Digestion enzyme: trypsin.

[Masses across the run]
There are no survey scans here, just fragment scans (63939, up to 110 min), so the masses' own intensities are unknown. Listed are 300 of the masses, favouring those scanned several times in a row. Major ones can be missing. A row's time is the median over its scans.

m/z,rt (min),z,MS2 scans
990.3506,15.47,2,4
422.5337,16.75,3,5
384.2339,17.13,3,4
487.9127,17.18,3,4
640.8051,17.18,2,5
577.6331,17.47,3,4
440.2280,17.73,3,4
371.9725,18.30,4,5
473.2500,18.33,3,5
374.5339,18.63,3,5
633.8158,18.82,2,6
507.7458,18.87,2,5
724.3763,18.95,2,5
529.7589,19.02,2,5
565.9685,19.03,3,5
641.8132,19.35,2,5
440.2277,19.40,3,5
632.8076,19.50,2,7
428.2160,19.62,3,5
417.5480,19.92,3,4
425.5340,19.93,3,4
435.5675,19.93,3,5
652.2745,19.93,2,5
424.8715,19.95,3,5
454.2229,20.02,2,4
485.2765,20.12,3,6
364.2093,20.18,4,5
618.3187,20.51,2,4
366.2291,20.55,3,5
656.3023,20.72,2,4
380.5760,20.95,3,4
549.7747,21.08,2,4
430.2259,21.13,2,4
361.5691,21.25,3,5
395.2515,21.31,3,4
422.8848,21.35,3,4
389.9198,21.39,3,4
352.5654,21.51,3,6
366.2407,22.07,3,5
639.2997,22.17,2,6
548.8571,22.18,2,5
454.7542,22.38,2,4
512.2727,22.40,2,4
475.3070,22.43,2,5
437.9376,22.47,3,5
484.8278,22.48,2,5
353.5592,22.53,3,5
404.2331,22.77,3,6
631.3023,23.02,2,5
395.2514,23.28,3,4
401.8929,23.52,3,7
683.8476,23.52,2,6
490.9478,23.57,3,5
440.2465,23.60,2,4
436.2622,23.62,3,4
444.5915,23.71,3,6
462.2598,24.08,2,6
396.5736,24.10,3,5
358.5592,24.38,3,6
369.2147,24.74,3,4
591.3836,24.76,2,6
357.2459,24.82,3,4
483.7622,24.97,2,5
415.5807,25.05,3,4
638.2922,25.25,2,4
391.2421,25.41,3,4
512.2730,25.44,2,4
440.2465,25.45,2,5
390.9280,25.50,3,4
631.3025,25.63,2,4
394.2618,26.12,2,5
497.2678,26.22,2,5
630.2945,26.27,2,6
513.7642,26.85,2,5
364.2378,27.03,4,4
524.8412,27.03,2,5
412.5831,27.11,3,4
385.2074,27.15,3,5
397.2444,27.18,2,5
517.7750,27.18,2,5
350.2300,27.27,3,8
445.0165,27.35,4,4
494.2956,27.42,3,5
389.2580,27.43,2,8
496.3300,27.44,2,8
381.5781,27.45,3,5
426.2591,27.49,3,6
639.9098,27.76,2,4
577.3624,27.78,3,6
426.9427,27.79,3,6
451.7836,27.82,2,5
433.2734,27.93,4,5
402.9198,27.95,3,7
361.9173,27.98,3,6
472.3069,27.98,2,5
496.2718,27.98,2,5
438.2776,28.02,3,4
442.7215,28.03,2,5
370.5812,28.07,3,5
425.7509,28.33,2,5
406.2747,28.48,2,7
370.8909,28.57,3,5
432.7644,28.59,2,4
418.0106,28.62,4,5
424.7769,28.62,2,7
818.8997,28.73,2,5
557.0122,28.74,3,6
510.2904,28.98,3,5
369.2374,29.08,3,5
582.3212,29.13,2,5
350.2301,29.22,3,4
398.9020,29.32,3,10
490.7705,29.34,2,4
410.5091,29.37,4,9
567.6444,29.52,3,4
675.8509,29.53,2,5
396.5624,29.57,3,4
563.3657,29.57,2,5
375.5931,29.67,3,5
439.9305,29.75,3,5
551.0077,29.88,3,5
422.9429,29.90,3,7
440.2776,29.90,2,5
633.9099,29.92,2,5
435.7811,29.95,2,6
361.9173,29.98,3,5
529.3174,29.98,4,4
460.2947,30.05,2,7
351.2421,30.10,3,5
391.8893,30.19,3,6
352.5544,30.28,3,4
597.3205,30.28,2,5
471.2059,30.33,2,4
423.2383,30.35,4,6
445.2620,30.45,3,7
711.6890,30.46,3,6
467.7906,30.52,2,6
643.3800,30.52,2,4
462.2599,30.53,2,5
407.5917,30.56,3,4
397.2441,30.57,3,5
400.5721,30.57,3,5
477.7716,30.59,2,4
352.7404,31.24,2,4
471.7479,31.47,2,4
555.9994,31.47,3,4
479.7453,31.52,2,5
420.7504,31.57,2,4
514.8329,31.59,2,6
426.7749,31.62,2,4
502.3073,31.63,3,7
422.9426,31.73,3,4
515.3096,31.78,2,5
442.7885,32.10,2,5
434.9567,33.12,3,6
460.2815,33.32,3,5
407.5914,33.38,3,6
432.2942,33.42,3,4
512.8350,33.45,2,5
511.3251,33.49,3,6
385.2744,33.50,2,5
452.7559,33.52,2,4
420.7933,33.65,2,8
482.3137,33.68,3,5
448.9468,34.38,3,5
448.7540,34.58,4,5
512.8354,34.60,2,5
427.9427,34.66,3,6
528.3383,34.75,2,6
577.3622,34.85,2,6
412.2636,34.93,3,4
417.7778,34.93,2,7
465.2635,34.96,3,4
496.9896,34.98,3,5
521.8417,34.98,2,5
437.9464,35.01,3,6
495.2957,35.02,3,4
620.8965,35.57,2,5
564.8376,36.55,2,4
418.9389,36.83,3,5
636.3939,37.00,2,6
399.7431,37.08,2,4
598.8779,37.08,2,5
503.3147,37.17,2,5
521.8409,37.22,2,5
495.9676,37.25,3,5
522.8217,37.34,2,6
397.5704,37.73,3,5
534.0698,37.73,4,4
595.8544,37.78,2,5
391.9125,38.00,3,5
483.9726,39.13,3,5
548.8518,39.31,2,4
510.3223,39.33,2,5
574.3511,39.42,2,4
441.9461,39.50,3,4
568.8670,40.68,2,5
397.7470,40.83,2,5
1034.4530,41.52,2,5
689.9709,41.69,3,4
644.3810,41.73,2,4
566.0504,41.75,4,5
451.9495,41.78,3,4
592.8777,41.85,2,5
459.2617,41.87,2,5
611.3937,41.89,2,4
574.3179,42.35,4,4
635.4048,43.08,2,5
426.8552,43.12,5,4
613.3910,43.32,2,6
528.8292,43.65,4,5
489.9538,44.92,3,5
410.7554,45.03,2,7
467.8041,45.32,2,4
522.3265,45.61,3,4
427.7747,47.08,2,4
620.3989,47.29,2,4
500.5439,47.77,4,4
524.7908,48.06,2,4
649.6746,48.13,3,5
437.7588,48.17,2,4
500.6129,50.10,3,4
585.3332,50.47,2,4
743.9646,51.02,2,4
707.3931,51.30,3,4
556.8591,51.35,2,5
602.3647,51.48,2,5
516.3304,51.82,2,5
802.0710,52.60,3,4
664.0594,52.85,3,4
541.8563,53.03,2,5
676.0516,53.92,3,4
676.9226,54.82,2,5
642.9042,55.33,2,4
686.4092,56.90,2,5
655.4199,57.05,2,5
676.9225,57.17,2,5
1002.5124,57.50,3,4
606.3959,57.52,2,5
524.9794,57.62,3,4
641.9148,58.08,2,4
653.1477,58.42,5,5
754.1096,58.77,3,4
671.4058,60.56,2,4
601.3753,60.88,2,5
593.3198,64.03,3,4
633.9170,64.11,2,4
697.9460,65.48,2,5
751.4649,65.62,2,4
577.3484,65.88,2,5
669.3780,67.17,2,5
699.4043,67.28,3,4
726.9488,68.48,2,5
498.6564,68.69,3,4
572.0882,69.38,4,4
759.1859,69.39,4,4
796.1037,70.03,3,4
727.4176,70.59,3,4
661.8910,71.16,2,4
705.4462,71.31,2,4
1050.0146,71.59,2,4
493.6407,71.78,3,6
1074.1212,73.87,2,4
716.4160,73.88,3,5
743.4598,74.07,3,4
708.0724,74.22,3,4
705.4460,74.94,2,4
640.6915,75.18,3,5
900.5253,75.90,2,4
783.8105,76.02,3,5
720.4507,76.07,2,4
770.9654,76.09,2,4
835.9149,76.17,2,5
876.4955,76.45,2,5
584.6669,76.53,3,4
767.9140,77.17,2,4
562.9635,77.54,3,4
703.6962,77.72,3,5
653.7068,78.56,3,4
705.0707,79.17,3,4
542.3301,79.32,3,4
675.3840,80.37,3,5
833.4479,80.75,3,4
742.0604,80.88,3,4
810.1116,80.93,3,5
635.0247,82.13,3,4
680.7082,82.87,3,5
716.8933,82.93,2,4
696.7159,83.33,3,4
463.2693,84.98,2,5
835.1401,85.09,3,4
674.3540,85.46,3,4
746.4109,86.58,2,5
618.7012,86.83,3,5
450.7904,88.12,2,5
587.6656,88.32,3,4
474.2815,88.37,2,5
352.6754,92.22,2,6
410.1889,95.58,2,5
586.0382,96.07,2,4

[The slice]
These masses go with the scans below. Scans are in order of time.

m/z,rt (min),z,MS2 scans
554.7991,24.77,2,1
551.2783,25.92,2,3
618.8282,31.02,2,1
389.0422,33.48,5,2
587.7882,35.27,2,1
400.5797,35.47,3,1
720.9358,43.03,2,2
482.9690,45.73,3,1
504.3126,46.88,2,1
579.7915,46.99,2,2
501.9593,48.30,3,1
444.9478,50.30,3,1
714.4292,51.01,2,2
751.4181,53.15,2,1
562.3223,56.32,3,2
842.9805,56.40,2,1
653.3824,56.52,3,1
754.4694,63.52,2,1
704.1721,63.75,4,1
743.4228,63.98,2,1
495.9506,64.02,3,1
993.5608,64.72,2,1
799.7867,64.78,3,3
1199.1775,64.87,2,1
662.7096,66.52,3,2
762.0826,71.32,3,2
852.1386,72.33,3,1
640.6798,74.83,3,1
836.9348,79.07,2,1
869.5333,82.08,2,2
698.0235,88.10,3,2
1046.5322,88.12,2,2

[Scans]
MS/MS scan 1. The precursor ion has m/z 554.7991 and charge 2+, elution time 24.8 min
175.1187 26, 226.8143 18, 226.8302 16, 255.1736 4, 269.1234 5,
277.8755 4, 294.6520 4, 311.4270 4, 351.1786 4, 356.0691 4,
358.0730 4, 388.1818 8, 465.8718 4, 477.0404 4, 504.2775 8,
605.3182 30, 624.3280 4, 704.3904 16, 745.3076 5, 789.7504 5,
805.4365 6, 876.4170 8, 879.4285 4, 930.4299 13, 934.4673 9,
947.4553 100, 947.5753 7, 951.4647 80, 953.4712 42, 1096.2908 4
Peak assignments: 175.1187 (y1 +R), 504.2775 (y4 +VTE), 605.3182 (b3 +(+304.21)-NGE), 704.3904 (b4 +V), 805.4365 (b5 +T), 388.1818 (y3-NH3)
Best candidate: (+304.21)-NGEVTER [0.90]

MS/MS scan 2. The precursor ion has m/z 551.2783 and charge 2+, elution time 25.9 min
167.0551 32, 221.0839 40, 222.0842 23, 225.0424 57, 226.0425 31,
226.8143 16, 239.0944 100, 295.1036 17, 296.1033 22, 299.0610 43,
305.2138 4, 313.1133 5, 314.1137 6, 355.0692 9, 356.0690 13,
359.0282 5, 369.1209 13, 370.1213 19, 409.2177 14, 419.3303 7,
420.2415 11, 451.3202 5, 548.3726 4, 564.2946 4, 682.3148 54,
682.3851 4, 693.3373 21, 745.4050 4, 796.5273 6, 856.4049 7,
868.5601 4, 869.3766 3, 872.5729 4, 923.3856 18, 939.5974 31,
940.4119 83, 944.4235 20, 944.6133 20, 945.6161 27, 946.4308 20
Peak assignments: -
Best candidate: not identified

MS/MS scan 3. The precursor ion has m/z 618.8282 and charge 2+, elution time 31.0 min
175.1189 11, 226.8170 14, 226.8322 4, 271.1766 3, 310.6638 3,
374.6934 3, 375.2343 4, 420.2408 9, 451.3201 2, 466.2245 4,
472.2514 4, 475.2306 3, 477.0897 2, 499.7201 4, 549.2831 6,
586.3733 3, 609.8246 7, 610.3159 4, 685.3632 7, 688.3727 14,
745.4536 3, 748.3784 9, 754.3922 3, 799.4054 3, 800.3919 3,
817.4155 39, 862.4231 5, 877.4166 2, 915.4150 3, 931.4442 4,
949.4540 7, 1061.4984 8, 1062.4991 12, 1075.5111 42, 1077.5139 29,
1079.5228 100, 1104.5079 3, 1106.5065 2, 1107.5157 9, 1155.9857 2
Peak assignments: 175.1189 (y1 +R), 375.2343 (y3 +SL), 688.3727 (y6 +AQN), 817.4155 (y7 +E), 420.2408 (b1 +(+304.21)-D), 549.2831 (b2 +E), 748.3784 (b4 +AQ), 862.4231 (b5 +N), 949.4540 (b6 +S), 271.1766 (y2-NH3), 472.2514 (y4-NH3), 799.4054 (y7-H2O), 800.3919 (y7-NH3), 931.4442 (b6-H2O), 609.8246 (prec-H2O^2), 610.3159 (prec-NH3^2)
Best candidate: (+304.21)-DEAQNSLR [0.99]

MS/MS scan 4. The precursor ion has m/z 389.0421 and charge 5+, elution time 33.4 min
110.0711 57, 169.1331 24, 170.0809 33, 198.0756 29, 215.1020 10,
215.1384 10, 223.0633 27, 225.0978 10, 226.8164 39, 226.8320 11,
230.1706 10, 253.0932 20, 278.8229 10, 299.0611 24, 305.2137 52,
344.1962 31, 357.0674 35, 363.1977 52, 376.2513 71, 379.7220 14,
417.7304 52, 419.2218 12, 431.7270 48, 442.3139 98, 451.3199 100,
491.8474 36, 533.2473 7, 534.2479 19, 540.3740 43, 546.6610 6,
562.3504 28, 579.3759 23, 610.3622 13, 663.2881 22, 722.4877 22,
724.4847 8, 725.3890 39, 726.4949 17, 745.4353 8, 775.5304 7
Peak assignments: 451.3199 (y1 +K(+304.21)), 442.3139 (y2^2 +K(+304.21)), 491.8474 (y3^2 +V), 540.3740 (y4^2 +P), 376.2513 (b1 +(+304.21)-A), 610.3622 (b3 +PH), 725.3890 (b4 +D), 363.1977 (b4^2), 431.7270 (b5^2 +H), 225.0978 (internal HD-CO), 253.0932 (internal HD), 110.0711 (Imm-H), 305.2137 (tag ion)
Best candidate: (+304.21)-APHDHPVK(+304.21)K(+304.21) [0.99]

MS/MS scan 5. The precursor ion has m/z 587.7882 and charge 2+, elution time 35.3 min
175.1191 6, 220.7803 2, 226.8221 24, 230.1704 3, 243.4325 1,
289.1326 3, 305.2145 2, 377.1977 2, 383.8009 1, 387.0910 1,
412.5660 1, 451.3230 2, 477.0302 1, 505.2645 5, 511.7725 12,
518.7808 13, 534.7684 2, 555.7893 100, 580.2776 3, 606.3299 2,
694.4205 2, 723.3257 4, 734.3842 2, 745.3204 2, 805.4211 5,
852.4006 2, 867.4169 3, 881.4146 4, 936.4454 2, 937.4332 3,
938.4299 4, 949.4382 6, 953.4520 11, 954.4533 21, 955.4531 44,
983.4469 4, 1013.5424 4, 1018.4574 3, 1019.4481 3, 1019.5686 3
Peak assignments: 175.1191 (y1 +R), 377.1977 (y3 +AM), 505.2645 (y4 +Q), 723.3257 (y6 +MS), 289.1326 (y2-NH3), 734.3842 (b4-CH4SO), 805.4211 (b5-CH4SO), 852.4006 (b5-NH3), 983.4469 (b6-NH3), 555.7893 (prec-CH4SO^2), 305.2145 (tag ion)
Best candidate: (+304.21)-M(+15.99)MSQAMR [0.90]

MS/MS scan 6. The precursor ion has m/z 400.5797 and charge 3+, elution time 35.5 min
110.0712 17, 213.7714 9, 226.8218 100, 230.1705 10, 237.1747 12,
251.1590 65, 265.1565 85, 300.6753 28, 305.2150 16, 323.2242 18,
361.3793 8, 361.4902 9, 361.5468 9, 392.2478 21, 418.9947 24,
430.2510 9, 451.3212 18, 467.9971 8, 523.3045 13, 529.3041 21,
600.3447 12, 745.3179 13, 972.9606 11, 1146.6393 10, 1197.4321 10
Peak assignments: -
Best candidate: no reliable match

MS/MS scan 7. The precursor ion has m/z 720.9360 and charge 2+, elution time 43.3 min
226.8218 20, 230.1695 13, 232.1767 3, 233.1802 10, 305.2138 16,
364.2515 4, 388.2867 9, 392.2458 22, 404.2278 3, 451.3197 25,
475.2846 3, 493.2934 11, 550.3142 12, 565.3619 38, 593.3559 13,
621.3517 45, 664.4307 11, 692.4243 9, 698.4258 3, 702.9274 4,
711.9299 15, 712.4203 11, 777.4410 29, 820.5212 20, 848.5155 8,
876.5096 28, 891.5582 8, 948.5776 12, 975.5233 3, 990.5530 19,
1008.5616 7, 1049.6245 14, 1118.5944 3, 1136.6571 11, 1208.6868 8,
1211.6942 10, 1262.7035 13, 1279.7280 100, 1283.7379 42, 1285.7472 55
Peak assignments: 451.3197 (y1 +K(+304.21)), 565.3619 (y2 +N), 664.4307 (y3 +V), 820.5212 (y5 +VG), 891.5582 (y6 +A), 948.5776 (y7 +G), 1049.6245 (y8 +T), 392.2458 (b1 +(+304.21)-S), 493.2934 (b2 +T), 550.3142 (b3 +G), 621.3517 (b4 +A), 777.4410 (b6 +VG), 876.5096 (b7 +V), 990.5530 (b8 +N), 475.2846 (b2-H2O), 364.2515 (a1), 593.3559 (a4), 848.5155 (a7), 711.9299 (prec-H2O^2), 712.4203 (prec-NH3^2), 305.2138 (tag ion)
Best candidate: (+304.21)-STGAVGVNK(+304.21) [0.99]

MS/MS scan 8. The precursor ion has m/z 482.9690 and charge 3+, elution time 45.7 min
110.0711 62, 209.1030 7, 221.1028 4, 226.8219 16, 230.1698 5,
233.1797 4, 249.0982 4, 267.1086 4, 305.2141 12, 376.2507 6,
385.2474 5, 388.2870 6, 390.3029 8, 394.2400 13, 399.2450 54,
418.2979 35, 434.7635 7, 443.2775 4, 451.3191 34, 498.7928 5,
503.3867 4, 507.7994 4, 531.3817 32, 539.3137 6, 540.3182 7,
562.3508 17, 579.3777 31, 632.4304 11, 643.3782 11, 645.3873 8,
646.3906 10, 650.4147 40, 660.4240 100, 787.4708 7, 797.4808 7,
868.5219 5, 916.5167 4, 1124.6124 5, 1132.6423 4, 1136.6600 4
Peak assignments: 451.3191 (y1 +K(+304.21)), 579.3777 (y2 +Q), 650.4147 (y3 +A), 787.4708 (y4 +H), 394.2400 (y4^2), 916.5167 (y5 +E), 418.2979 (b1 +(+304.21)-L), 531.3817 (b2 +I), 660.4240 (b3 +E), 797.4808 (b4 +H), 399.2450 (b4^2), 868.5219 (b5 +A), 434.7635 (b5^2), 498.7928 (b6^2 +Q), 562.3508 (y2-NH3), 390.3029 (a1), 503.3867 (a2), 632.4304 (a3), 209.1030 (internal HA), 249.0982 (internal EH-H2O), 267.1086 (internal EH), 110.0711 (Imm-H), 305.2141 (tag ion)
Best candidate: (+304.21)-LIEHAQK(+304.21) [0.99]

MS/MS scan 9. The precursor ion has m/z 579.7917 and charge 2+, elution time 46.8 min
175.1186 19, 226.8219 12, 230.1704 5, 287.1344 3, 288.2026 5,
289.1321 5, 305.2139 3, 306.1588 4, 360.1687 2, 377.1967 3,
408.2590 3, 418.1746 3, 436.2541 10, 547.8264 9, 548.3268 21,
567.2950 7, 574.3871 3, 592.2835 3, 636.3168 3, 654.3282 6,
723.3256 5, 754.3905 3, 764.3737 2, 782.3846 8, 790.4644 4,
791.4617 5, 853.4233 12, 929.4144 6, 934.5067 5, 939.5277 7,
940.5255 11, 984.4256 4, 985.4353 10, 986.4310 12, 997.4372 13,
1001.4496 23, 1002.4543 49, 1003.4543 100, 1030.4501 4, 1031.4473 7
Compared with scan 5, the neutral mass is about 15.99 Da lighter. Shared peaks include scan 5's y1, y3 and y6.
Peak assignments: 175.1186 (y1 +R), 306.1588 (y2 +M), 377.1967 (y3 +A), 592.2835 (y5 +SQ), 723.3256 (y6 +M), 436.2541 (b1 +(+304.21)-M), 567.2950 (b2 +M), 654.3282 (b3 +S), 782.3846 (b4 +Q), 853.4233 (b5 +A), 289.1321 (y2-NH3), 360.1687 (y3-NH3), 636.3168 (b3-H2O), 764.3737 (b4-H2O), 408.2590 (a1), 754.3905 (a4), 287.1344 (internal SQA), 418.1746 (internal MSQA), 305.2139 (tag ion)
Best candidate: (+304.21)-MMSQAMR [0.99]

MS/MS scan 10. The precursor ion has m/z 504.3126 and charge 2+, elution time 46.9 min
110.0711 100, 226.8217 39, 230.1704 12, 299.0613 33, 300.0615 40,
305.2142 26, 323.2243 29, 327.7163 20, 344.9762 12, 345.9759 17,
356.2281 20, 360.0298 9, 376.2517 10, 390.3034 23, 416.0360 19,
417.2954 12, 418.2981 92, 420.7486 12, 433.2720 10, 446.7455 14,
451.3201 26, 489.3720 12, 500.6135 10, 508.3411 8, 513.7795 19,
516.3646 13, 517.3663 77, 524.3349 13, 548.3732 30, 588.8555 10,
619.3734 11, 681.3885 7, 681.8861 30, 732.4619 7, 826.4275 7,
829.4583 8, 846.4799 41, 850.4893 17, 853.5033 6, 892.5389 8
Peak assignments: -
Best candidate: unidentified

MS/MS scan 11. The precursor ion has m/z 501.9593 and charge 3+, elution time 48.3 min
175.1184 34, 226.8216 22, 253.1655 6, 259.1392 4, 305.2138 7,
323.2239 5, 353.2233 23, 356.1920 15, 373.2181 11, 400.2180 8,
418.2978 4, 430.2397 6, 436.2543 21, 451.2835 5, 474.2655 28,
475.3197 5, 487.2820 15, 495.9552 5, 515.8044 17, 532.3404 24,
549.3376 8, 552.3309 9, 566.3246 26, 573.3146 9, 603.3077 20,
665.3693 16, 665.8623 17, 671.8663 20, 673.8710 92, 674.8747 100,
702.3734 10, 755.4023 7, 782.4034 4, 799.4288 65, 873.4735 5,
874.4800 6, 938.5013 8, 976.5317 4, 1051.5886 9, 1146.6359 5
Peak assignments: 175.1184 (y1 +R), 373.2181 (y3 +PT), 474.2655 (y4 +T), 603.3077 (y5 +E), 702.3734 (y6 +V), 799.4288 (y7 +P), 400.2180 (y7^2), 436.2543 (b1 +(+304.21)-M), 549.3376 (b2 +L), 353.2233 (b3^2 +R), 451.2835 (b5^2 +PV), 515.8044 (b6^2 +E), 566.3246 (b7^2 +T), 259.1392 (y2-NH3), 356.1920 (y3-NH3), 782.4034 (y7-NH3), 938.5013 (y8-NH3), 1051.5886 (y9-NH3), 495.9552 (prec-H2O^3), 305.2138 (tag ion)
Best candidate: (+304.21)-MLRPVETPTR [0.99]

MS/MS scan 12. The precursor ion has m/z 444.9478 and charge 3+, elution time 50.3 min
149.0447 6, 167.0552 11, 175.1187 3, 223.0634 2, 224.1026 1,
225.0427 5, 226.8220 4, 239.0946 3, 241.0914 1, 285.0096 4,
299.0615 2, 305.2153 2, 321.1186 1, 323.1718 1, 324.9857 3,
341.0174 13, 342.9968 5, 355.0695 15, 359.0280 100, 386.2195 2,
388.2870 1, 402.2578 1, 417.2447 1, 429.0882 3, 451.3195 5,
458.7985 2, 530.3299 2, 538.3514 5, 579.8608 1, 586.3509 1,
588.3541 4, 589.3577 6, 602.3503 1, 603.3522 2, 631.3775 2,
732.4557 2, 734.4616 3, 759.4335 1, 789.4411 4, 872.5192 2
Peak assignments: 175.1187 (y1 +R), 417.2447 (y3 +IE), 530.3299 (y4 +I), 631.3775 (y5 +T), 759.4335 (y6 +Q), 872.5192 (y7 +L), 402.2578 (b4^2), 458.7985 (b5^2 +I), 579.8608 (b7^2 +IE), 305.2153 (tag ion)
Best candidate: (+304.21)-RLQTIIER [0.90]

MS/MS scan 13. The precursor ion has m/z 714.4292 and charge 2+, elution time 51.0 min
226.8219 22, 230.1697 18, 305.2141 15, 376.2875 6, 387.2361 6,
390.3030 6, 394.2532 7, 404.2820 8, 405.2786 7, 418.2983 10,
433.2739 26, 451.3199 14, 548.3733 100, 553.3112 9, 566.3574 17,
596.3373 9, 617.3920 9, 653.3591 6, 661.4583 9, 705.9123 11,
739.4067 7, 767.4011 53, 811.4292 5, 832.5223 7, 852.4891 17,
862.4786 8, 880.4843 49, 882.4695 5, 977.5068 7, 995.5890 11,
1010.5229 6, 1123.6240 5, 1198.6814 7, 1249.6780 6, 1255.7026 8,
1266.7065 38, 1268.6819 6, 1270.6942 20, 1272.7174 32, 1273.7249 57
Peak assignments: 451.3199 (y1 +K(+304.21)), 548.3733 (y2 +P), 661.4583 (y3 +I), 832.5223 (y5 +GN), 995.5890 (y6 +Y), 433.2739 (b1 +(+304.21)-Q), 596.3373 (b2 +Y), 653.3591 (b3 +G), 767.4011 (b4 +N), 880.4843 (b5 +I), 862.4786 (b5-H2O), 405.2786 (a1), 739.4067 (a4), 852.4891 (a5), 705.9123 (prec-NH3^2), 305.2141 (tag ion)
Best candidate: (+304.21)-QYGNIPK(+304.21) [0.99]

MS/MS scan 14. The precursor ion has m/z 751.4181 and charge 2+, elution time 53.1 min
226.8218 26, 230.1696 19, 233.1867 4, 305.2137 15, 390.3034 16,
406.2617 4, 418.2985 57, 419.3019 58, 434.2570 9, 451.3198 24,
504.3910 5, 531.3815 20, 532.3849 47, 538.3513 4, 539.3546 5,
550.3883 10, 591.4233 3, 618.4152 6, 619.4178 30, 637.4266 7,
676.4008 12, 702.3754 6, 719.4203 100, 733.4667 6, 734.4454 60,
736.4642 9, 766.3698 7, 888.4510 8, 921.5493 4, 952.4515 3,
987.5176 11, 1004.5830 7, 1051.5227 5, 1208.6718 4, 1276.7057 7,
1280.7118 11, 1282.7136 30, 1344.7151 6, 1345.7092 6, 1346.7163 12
Peak assignments: 451.3198 (y1 +K(+304.21)), 550.3883 (y2 +V), 736.4642 (y3 +W), 921.5493 (y5 +GQ), 434.2570 (b1 +(+304.21)-E), 766.3698 (b4 +M(+15.99)GQ), 952.4515 (b5 +W), 1051.5227 (b6 +V), 1004.5830 (y6-CH4SO), 702.3754 (b4-CH4SO), 888.4510 (b5-CH4SO), 987.5176 (b6-CH4SO), 406.2617 (a1), 719.4203 (prec-CH4SO^2), 305.2137 (tag ion)
Best candidate: (+304.21)-EM(+15.99)GQWVK(+304.21) [0.90]

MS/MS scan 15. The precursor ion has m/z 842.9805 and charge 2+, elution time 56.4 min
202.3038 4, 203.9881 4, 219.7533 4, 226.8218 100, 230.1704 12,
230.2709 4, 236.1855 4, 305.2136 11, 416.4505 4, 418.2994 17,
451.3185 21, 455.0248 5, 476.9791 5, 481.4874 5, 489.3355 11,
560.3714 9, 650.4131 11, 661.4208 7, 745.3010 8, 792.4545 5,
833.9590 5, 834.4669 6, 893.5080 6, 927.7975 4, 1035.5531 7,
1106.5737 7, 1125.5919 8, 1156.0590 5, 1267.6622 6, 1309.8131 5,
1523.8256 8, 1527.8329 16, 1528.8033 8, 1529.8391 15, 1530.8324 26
Peak assignments: 451.3185 (y1 +K(+304.21)), 650.4131 (y3 +AQ), 893.5080 (y5 +EN), 1125.5919 (y7 +TM), 1267.6622 (y9 +AA), 418.2994 (b1 +(+304.21)-I), 489.3355 (b2 +A), 560.3714 (b3 +A), 661.4208 (b4 +T), 792.4545 (b5 +M), 1035.5531 (b7 +EN), 1106.5737 (b8 +A), 834.4669 (prec-NH3^2), 305.2136 (tag ion)
Best candidate: (+304.21)-IAATMENAQK(+304.21) [0.99]

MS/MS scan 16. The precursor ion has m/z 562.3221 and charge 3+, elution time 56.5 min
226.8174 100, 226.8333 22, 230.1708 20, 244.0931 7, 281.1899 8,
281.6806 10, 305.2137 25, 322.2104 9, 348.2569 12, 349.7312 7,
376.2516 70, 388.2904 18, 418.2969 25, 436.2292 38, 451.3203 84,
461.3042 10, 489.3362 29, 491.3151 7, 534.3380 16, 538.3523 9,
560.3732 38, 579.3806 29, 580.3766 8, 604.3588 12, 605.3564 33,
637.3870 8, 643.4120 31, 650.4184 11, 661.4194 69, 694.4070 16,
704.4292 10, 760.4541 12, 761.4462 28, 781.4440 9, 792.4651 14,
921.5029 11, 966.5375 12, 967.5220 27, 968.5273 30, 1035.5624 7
Same neutral mass as scan 15, in a different charge state and at about the same time. Recurring here: that scan's b1, b2, b3, b4, b5, b7, y1 and y3.
Peak assignments: 451.3203 (y1 +K(+304.21)), 579.3806 (y2 +Q), 650.4184 (y3 +A), 418.2969 (b1 +(+304.21)-I), 489.3362 (b2 +A), 560.3732 (b3 +A), 661.4194 (b4 +T), 792.4651 (b5 +M), 921.5029 (b6 +E), 1035.5624 (b7 +N), 281.6806 (y2-NH3^2), 643.4120 (b4-H2O), 305.2137 (tag ion)
Best candidate: (+304.21)-IAATMENAQK(+304.21) [0.99]

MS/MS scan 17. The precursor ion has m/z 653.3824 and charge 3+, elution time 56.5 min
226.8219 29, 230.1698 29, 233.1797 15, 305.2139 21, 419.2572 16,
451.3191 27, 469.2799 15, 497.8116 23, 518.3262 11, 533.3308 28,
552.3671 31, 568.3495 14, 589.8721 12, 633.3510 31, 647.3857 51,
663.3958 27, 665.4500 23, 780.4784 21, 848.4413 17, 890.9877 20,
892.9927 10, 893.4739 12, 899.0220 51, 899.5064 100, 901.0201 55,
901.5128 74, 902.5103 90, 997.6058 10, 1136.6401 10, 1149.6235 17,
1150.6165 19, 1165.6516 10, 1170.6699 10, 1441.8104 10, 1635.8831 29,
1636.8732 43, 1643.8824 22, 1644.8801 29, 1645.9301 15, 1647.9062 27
Peak assignments: 997.6058 (y5), 663.3958 (y8^2 +SQI), 419.2572 (b1 +(+304.21)-N), 518.3262 (b2 +V), 633.3510 (b3 +D), 848.4413 (b5 +SQ), 305.2139 (tag ion)
Best candidate: (+304.21)-NVDSQINYLK(+304.21)R [0.90]

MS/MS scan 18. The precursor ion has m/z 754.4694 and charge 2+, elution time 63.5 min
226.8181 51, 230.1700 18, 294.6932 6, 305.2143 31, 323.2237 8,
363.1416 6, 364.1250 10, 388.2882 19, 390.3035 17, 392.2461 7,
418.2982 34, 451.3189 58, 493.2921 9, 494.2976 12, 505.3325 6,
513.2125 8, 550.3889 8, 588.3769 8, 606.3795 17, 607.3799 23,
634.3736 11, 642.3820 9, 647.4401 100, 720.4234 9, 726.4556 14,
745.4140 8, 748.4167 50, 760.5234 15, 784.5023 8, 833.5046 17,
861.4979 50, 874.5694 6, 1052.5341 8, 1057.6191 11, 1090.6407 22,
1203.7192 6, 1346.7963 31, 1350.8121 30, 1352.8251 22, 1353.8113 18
Peak assignments: 451.3189 (y1 +K(+304.21)), 550.3889 (y2 +V), 647.4401 (y3 +P), 760.5234 (y4 +L), 874.5694 (y5 +N), 1090.6407 (y7 +SE), 418.2982 (b1 +(+304.21)-I), 505.3325 (b2 +S), 634.3736 (b3 +E), 748.4167 (b4 +N), 861.4979 (b5 +L), 1057.6191 (b7 +PV), 390.3035 (a1), 606.3795 (a3), 720.4234 (a4), 833.5046 (a5), 305.2143 (tag ion)
Best candidate: (+304.21)-ISENLPVK(+304.21) [0.99]

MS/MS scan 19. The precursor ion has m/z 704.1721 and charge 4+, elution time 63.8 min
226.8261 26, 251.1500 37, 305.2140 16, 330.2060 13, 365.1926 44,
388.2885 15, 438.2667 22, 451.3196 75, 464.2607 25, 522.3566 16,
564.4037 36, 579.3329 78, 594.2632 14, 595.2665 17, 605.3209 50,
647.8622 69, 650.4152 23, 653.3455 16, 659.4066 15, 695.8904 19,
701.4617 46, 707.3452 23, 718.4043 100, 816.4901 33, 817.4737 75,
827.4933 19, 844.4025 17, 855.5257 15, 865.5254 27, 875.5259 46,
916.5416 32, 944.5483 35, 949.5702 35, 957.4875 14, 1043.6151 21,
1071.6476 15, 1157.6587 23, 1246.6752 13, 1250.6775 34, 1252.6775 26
Peak assignments: 451.3196 (y1 +K(+304.21)), 522.3566 (y2 +A), 650.4152 (y4 +GA), 875.5259 (y6 +PQ), 438.2667 (y6^2), 1071.6476 (y8 +PV), 865.5254 (y11^2 +PEK(+304.21)), 949.5702 (y13^2 +PA), 605.3209 (b3 +(+304.21)-NGE), 718.4043 (b4 +L), 817.4737 (b5 +V), 916.5416 (b6 +V), 659.4066 (internal PEK(+304.21)), 827.4933 (internal PAPEK(+304.21)), 855.5257 (internal PEK(+304.21)PV), 305.2140 (tag ion)
Best candidate: (+304.21)-NGELVVPAPEK(+304.21)PVPQGAAK(+304.21) [0.99]

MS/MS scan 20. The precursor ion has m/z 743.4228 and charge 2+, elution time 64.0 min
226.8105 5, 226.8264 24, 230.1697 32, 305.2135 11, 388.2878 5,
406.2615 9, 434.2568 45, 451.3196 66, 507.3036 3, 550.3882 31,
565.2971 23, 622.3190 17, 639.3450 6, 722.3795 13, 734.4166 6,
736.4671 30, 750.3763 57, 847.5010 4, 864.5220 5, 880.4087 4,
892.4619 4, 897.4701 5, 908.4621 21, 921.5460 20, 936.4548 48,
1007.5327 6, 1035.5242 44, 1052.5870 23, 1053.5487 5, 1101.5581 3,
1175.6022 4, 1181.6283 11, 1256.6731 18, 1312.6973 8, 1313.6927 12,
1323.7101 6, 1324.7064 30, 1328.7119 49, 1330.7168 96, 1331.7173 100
Compared with scan 14, this peptide measures about 15.99 Da lighter. Recurring here: scan 14's b1, y1, y2, y3 and y5. Moved by the same mass: that scan's b4 to 750.3763, b5 to 936.4548, b6 to 1035.5242.
Peak assignments: 451.3196 (y1 +K(+304.21)), 550.3882 (y2 +V), 736.4671 (y3 +W), 864.5220 (y4 +Q), 921.5460 (y5 +G), 1052.5870 (y6 +M), 434.2568 (b1 +(+304.21)-E), 565.2971 (b2 +M), 622.3190 (b3 +G), 750.3763 (b4 +Q), 936.4548 (b5 +W), 1035.5242 (b6 +V), 847.5010 (y4-NH3), 406.2615 (a1), 722.3795 (a4), 908.4621 (a5), 1007.5327 (a6), 734.4166 (prec-H2O^2), 305.2135 (tag ion)
Best candidate: (+304.21)-EMGQWVK(+304.21) [0.99]

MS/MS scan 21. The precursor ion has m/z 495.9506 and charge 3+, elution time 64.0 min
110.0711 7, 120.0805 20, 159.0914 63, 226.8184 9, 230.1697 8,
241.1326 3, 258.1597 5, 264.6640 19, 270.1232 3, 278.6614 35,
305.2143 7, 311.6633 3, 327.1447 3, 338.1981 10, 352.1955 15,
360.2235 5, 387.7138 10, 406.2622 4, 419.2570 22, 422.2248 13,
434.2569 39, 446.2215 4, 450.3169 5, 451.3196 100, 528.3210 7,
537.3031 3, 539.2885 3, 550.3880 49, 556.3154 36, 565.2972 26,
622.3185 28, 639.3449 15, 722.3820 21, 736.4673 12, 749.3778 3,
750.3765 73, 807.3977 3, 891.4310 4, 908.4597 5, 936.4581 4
Same neutral mass as scan 20, in a different charge state and at about the same time. Recurring here: scan 20's b1, b2, b3, b4, b5, y1, y2 and y3.
Peak assignments: 451.3196 (y1 +K(+304.21)), 550.3880 (y2 +V), 736.4673 (y3 +W), 434.2569 (b1 +(+304.21)-E), 565.2972 (b2 +M), 622.3185 (b3 +G), 750.3765 (b4 +Q), 936.4581 (b5 +W), 360.2235 (y3-NH3^2), 406.2622 (a1), 537.3031 (a2), 722.3820 (a4), 908.4597 (a5), 159.0914 (Imm-W), 305.2143 (tag ion)
Best candidate: (+304.21)-EMGQWVK(+304.21) [0.99]

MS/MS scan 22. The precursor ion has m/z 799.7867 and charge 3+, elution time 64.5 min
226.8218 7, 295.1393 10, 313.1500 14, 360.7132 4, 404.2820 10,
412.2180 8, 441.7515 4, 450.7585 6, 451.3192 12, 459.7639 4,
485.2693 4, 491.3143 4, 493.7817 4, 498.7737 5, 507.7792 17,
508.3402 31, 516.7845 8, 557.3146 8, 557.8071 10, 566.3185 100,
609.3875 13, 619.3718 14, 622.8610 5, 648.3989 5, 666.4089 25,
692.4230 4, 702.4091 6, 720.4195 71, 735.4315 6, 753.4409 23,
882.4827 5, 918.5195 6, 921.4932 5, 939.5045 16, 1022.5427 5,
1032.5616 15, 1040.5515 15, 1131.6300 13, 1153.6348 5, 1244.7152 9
Peak assignments: 451.3192 (y1 +K(+304.21)), 508.3402 (y2 +G), 609.3875 (y3 +T), 666.4089 (y4 +G), 753.4409 (y5 +S), 882.4827 (y6 +E), 939.5045 (y7 +G), 1040.5515 (y8 +T), 1153.6348 (y9 +I), 404.2820 (b1 +(+304.21)-V), 491.3143 (b2 +S), 619.3718 (b3 +Q), 720.4195 (b4 +T), 918.5195 (b6 +PT), 1032.5616 (b7 +N), 1131.6300 (b8 +V), 1244.7152 (b9 +L), 648.3989 (y4-H2O), 735.4315 (y5-H2O), 921.4932 (y7-H2O), 1022.5427 (y8-H2O), 702.4091 (b4-H2O), 692.4230 (a4), 295.1393 (internal PTN-H2O), 313.1500 (internal PTN), 412.2180 (internal PTNV)
Best candidate: (+304.21)-VSQTPTNVLITGESGTGK(+304.21) [0.99]

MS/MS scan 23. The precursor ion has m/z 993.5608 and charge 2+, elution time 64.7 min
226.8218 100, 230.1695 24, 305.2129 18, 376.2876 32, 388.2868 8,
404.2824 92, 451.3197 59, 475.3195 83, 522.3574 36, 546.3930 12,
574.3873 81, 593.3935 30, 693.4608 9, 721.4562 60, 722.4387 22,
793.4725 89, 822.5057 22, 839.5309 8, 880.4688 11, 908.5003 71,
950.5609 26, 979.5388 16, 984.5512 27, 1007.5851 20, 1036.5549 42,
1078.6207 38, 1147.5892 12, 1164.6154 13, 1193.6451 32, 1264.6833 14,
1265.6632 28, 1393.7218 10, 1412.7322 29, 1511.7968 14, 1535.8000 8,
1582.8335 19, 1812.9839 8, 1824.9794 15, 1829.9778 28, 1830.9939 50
Peak assignments: 451.3197 (y1 +K(+304.21)), 522.3574 (y2 +A), 593.3935 (y3 +A), 722.4387 (y4 +E), 793.4725 (y5 +A), 908.5003 (y6 +N(+0.98)), 979.5388 (y7 +A), 1036.5549 (y8 +G), 1164.6154 (y9 +Q), 1265.6632 (y10 +T), 1412.7322 (y11 +F), 1511.7968 (y12 +V), 1582.8335 (y13 +A), 404.2824 (b1 +(+304.21)-V), 475.3195 (b2 +A), 574.3873 (b3 +V), 721.4562 (b4 +F), 822.5057 (b5 +T), 950.5609 (b6 +Q), 1007.5851 (b7 +G), 1078.6207 (b8 +A), 1193.6451 (b9 +N(+0.98)), 1264.6833 (b10 +A), 1393.7218 (b11 +E), 1535.8000 (b13 +AA), 1147.5892 (y9-NH3), 376.2876 (a1), 546.3930 (a3), 693.4608 (a4), 984.5512 (prec-H2O^2), 305.2129 (tag ion)
Best candidate: (+304.21)-VAVFTQGAN(+0.98)AEAAK(+304.21) [0.99]

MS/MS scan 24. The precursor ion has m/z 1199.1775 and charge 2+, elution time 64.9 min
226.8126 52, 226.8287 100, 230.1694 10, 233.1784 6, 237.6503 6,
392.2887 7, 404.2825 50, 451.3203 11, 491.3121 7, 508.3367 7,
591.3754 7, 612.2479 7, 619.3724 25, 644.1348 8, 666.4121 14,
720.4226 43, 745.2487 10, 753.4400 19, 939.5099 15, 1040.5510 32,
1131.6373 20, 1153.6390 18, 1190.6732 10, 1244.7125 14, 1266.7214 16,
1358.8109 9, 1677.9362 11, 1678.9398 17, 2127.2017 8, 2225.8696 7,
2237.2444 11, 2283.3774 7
Same neutral mass as scan 22, in a different charge state and at about the same time. Shared peaks include that scan's b9, y1, y2, y4, y5, y7, y8 and y9.
Peak assignments: 451.3203 (y1 +K(+304.21)), 508.3367 (y2 +G), 666.4121 (y4 +GT), 753.4400 (y5 +S), 939.5099 (y7 +GE), 1040.5510 (y8 +T), 1153.6390 (y9 +I), 1266.7214 (y10 +L), 1677.9362 (y14), 404.2825 (b1 +(+304.21)-V), 491.3121 (b2 +S), 619.3724 (b3 +Q), 720.4226 (b4 +T), 1131.6373 (b8), 1244.7125 (b9 +L), 591.3754 (a3), 1190.6732 (prec-NH3^2), 1678.9398 (y14 13C)
Best candidate: (+304.21)-VSQTPTNVLITGESGTGK(+304.21) [0.99]

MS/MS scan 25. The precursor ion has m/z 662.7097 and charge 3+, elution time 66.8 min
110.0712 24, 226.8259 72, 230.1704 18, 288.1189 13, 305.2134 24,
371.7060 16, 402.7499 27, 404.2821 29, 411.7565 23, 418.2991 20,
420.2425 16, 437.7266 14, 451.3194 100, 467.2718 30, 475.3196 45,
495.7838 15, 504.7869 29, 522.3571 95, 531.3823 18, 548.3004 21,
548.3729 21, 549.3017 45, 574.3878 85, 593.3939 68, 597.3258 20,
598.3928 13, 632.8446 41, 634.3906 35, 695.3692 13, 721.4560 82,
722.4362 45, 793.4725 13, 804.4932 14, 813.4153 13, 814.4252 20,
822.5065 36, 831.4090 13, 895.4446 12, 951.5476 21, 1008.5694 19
The same neutral mass as scan 23, in a different charge state, but 2 min later. A modification may sit on another residue here, which would move the fragments between the two sites. The peaks in common include that scan's b3, b4, b5, y1, y2, y3, y4 and y5.
Peak assignments: 451.3194 (y1 +K(+304.21)), 522.3571 (y2 +A), 593.3939 (y3 +A), 722.4362 (y4 +E), 793.4725 (y5 +A), 404.2821 (b1 +(+304.21)-V), 475.3196 (b2 +A), 574.3878 (b3 +V), 721.4560 (b4 +F), 822.5065 (b5 +T), 951.5476 (b6 +Q(+0.98)), 1008.5694 (b7 +G), 804.4932 (b5-H2O), 288.1189 (internal TQ(+0.98)G), 305.2134 (tag ion)
Best candidate: (+304.21)-VAVFTQ(+0.98)GANAEAAK(+304.21) [0.99]

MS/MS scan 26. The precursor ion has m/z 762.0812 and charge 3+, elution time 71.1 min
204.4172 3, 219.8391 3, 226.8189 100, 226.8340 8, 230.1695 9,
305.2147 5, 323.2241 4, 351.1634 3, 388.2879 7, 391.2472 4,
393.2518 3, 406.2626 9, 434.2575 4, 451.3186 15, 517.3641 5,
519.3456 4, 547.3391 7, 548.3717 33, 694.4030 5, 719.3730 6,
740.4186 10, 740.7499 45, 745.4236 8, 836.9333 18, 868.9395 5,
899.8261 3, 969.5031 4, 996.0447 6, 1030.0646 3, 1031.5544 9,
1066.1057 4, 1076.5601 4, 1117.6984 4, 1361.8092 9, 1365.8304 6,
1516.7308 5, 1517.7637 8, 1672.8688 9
Peak assignments: -
Best candidate: unassigned

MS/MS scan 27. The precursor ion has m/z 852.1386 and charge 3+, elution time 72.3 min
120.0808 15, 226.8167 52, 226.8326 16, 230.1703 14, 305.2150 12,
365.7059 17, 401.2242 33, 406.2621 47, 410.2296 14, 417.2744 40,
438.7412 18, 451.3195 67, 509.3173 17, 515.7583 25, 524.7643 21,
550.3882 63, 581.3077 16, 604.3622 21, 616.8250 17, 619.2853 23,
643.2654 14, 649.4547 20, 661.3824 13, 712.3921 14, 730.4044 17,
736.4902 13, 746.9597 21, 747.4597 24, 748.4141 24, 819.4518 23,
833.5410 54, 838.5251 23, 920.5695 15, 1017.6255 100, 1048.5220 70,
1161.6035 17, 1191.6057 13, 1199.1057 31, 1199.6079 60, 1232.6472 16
Peak assignments: 451.3195 (y1 +K(+304.21)), 550.3882 (y2 +V), 649.4547 (y3 +V), 736.4902 (y4 +S), 833.5410 (y5 +P), 417.2744 (y5^2), 920.5695 (y6 +S), 1017.6255 (y7 +P), 509.3173 (y7^2), 406.2621 (b1 +(+304.21)-T), 604.3622 (b3 +PT), 661.3824 (b4 +G), 748.4141 (b5 +S), 819.4518 (b6 +A), 1048.5220 (b9 +GGD), 1161.6035 (b10 +L), 1232.6472 (b11 +A), 730.4044 (b5-H2O), 120.0808 (Imm-F), 305.2150 (tag ion)
Best candidate: (+304.21)-TPTGSAGGDLAGTFPSPSVVK(+304.21) [0.99]

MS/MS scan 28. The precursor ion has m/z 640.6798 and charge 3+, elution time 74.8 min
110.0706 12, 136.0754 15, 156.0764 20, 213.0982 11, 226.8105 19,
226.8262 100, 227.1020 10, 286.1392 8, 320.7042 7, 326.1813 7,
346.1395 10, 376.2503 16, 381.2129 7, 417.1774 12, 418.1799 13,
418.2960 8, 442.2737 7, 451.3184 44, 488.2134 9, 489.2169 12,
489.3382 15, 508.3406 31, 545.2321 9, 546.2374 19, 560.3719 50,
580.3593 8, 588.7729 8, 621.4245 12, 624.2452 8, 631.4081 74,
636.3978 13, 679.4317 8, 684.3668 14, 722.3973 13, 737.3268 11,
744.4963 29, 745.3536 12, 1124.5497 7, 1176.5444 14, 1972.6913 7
Peak assignments: 156.0764 (y1 +H), 213.0982 (y2 +G), 326.1813 (y3 +I), 1176.5444 (y10), 588.7729 (y10^2), 376.2503 (b1 +(+304.21)-A), 489.3382 (b2 +I), 560.3719 (b3 +A), 631.4081 (b4 +A), 744.4963 (b5 +I), 684.3668 (b10^2), 624.2452 (internal PEMHE), 737.3268 (internal PEMHEL), 110.0706 (Imm-H)
Best candidate: (+304.21)-AIAAIPEMHELNIGH [0.50]; alternatively (+304.21)-AIAALPEMHELNIGH [0.50]

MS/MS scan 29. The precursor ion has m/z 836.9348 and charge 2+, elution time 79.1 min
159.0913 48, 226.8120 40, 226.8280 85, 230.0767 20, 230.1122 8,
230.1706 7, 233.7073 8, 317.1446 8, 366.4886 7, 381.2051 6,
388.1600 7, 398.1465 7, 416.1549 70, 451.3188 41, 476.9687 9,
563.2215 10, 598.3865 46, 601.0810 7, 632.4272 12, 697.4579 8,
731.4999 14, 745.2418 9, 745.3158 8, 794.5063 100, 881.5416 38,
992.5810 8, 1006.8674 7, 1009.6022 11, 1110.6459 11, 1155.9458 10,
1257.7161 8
Peak assignments: 451.3188 (y1 +K(+304.21)), 598.3865 (y2 +F), 697.4579 (y3 +V), 794.5063 (y4 +P), 881.5416 (y5 +S), 1009.6022 (y6 +Q), 1110.6459 (y7 +T), 1257.7161 (y8 +F), 230.0767 (b2 +ND), 416.1549 (b3 +W), 563.2215 (b4 +F), 992.5810 (y6-NH3), 398.1465 (b3-H2O), 388.1600 (a3), 230.1122 (internal TQ), 317.1446 (internal TQS), 159.0913 (Imm-W)
Best candidate: NDWFTQSPVFK(+304.21) [0.99]

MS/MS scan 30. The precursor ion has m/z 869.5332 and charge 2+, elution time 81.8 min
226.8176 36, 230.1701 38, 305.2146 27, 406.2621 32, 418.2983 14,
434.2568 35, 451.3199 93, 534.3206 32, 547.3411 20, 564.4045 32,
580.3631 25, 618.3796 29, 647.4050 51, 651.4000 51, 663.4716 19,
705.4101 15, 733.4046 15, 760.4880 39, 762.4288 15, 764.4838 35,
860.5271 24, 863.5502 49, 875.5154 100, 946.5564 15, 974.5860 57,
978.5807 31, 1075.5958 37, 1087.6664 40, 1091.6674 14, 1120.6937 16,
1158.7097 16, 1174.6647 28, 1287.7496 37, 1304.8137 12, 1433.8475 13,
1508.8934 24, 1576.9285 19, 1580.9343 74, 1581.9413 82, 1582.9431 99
Peak assignments: 451.3199 (y1 +K(+304.21)), 564.4045 (y2 +I), 663.4716 (y3 +V), 863.5502 (y5 +AE), 1120.6937 (y8 +SGL), 1304.8137 (y10 +LA), 434.2568 (b1 +(+304.21)-E), 547.3411 (b2 +L), 618.3796 (b3 +A), 705.4101 (b4 +S), 762.4288 (b5 +G), 875.5154 (b6 +L), 946.5564 (b7 +A), 1075.5958 (b8 +E), 1174.6647 (b9 +V), 1287.7496 (b10 +I), 406.2621 (a1), 860.5271 (prec-H2O^2), 305.2146 (tag ion)
Best candidate: (+304.21)-ELASGLAEVIK(+304.21) [0.99]
Probable co-eluting peptide: (+304.21)-TQLIDVIAEK(+304.21)/2 at m/z 869.53, with 534.3206 (b2), 580.3631 (y2), 647.4050 (b3), 651.4000 (y3), 760.4880 (b4), 764.4838 (y4), 974.5860 (b6), 978.5807 (y6), 1087.6664 (b7), 1091.6674 (y7), 1158.7097 (b8)

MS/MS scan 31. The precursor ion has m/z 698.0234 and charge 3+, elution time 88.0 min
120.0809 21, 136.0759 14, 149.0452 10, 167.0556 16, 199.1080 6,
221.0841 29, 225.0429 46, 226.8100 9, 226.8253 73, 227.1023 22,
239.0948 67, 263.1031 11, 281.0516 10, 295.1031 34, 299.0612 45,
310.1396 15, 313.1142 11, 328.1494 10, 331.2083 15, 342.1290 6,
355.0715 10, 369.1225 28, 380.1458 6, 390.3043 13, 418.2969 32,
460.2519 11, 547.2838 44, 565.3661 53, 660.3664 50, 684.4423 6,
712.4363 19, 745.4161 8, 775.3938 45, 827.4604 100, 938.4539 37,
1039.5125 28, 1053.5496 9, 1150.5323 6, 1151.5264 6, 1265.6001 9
Peak assignments: 331.2083 (y3 +VGR), 460.2519 (y4 +E), 547.2838 (y5 +S), 660.3664 (y6 +L), 775.3938 (y7 +D), 938.4539 (y8 +Y), 1039.5125 (y9 +T), 1265.6001 (y11 +PE), 418.2969 (b1 +(+304.21)-L), 565.3661 (b2 +F), 712.4363 (b3 +F), 827.4604 (b4 +D), 1053.5496 (b6 +PE), 1150.5323 (y10-H2O), 1151.5264 (y10-NH3), 390.3043 (a1), 684.4423 (a3), 199.1080 (internal PE-CO), 227.1023 (internal PE), 263.1031 (internal FD), 310.1396 (internal PET-H2O), 328.1494 (internal PET), 342.1290 (internal DPE), 380.1458 (internal TYD), 120.0809 (Imm-F), 136.0759 (Imm-Y)
Best candidate: (+304.21)-LFFDPETYDLSEVGR [0.99]

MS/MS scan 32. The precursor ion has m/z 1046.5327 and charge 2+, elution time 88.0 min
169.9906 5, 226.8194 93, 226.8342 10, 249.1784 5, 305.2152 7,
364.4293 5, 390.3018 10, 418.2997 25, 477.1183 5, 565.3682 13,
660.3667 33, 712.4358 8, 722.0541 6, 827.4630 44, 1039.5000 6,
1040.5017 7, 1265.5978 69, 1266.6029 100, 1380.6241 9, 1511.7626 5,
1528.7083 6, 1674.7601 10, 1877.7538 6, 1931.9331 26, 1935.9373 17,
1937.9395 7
Same neutral mass as scan 31, in a different charge state and at about the same time. Recurring here: scan 31's b1, b2, b3, b4, y6, y9 and y11.
Peak assignments: 660.3667 (y6), 1039.5000 (y9 +TYD), 1265.5978 (y11 +PE), 1380.6241 (y12 +D), 1674.7601 (y14 +FF), 418.2997 (b1 +(+304.21)-L), 565.3682 (b2 +F), 712.4358 (b3 +F), 827.4630 (b4 +D), 390.3018 (a1), 305.2152 (tag ion), 1040.5017 (y9 13C), 1266.6029 (y11 13C)
Best candidate: (+304.21)-LFFDPETYDLSEVGR [0.90]

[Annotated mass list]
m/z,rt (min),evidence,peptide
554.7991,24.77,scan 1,(+304.21)-NGEVTER
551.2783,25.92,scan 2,unknown
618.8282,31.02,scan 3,(+304.21)-DEAQNSLR
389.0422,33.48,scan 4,(+304.21)-APHDHPVK(+304.21)K(+304.21)
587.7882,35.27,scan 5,(+304.21)-M(+15.99)MSQAMR
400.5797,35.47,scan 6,unknown
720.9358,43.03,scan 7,(+304.21)-STGAVGVNK(+304.21)
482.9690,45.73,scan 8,(+304.21)-LIEHAQK(+304.21)
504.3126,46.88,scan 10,unknown
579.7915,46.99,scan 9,(+304.21)-MMSQAMR
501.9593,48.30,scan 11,(+304.21)-MLRPVETPTR
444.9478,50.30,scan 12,(+304.21)-RLQTIIER
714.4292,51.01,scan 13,(+304.21)-QYGNIPK(+304.21)
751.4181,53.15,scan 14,(+304.21)-EM(+15.99)GQWVK(+304.21)
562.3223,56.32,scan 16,(+304.21)-IAATMENAQK(+304.21)
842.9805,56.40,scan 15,(+304.21)-IAATMENAQK(+304.21)
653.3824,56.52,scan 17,(+304.21)-NVDSQINYLK(+304.21)R
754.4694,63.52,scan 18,(+304.21)-ISENLPVK(+304.21)
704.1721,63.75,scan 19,(+304.21)-NGELVVPAPEK(+304.21)PVPQGAAK(+304.21)
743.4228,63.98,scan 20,(+304.21)-EMGQWVK(+304.21)
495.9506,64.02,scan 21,(+304.21)-EMGQWVK(+304.21)
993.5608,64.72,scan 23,(+304.21)-VAVFTQGAN(+0.98)AEAAK(+304.21)
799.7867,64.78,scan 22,(+304.21)-VSQTPTNVLITGESGTGK(+304.21)
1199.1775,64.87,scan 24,(+304.21)-VSQTPTNVLITGESGTGK(+304.21)
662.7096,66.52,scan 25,(+304.21)-VAVFTQ(+0.98)GANAEAAK(+304.21)
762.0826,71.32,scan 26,unknown
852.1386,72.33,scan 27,(+304.21)-TPTGSAGGDLAGTFPSPSVVK(+304.21)
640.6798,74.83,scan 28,(+304.21)-AIAAIPEMHELNIGH (I or L uncertain)
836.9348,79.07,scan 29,NDWFTQSPVFK(+304.21)
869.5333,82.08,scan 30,(+304.21)-ELASGLAEVIK(+304.21)
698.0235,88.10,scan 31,(+304.21)-LFFDPETYDLSEVGR
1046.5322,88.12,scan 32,(+304.21)-LFFDPETYDLSEVGR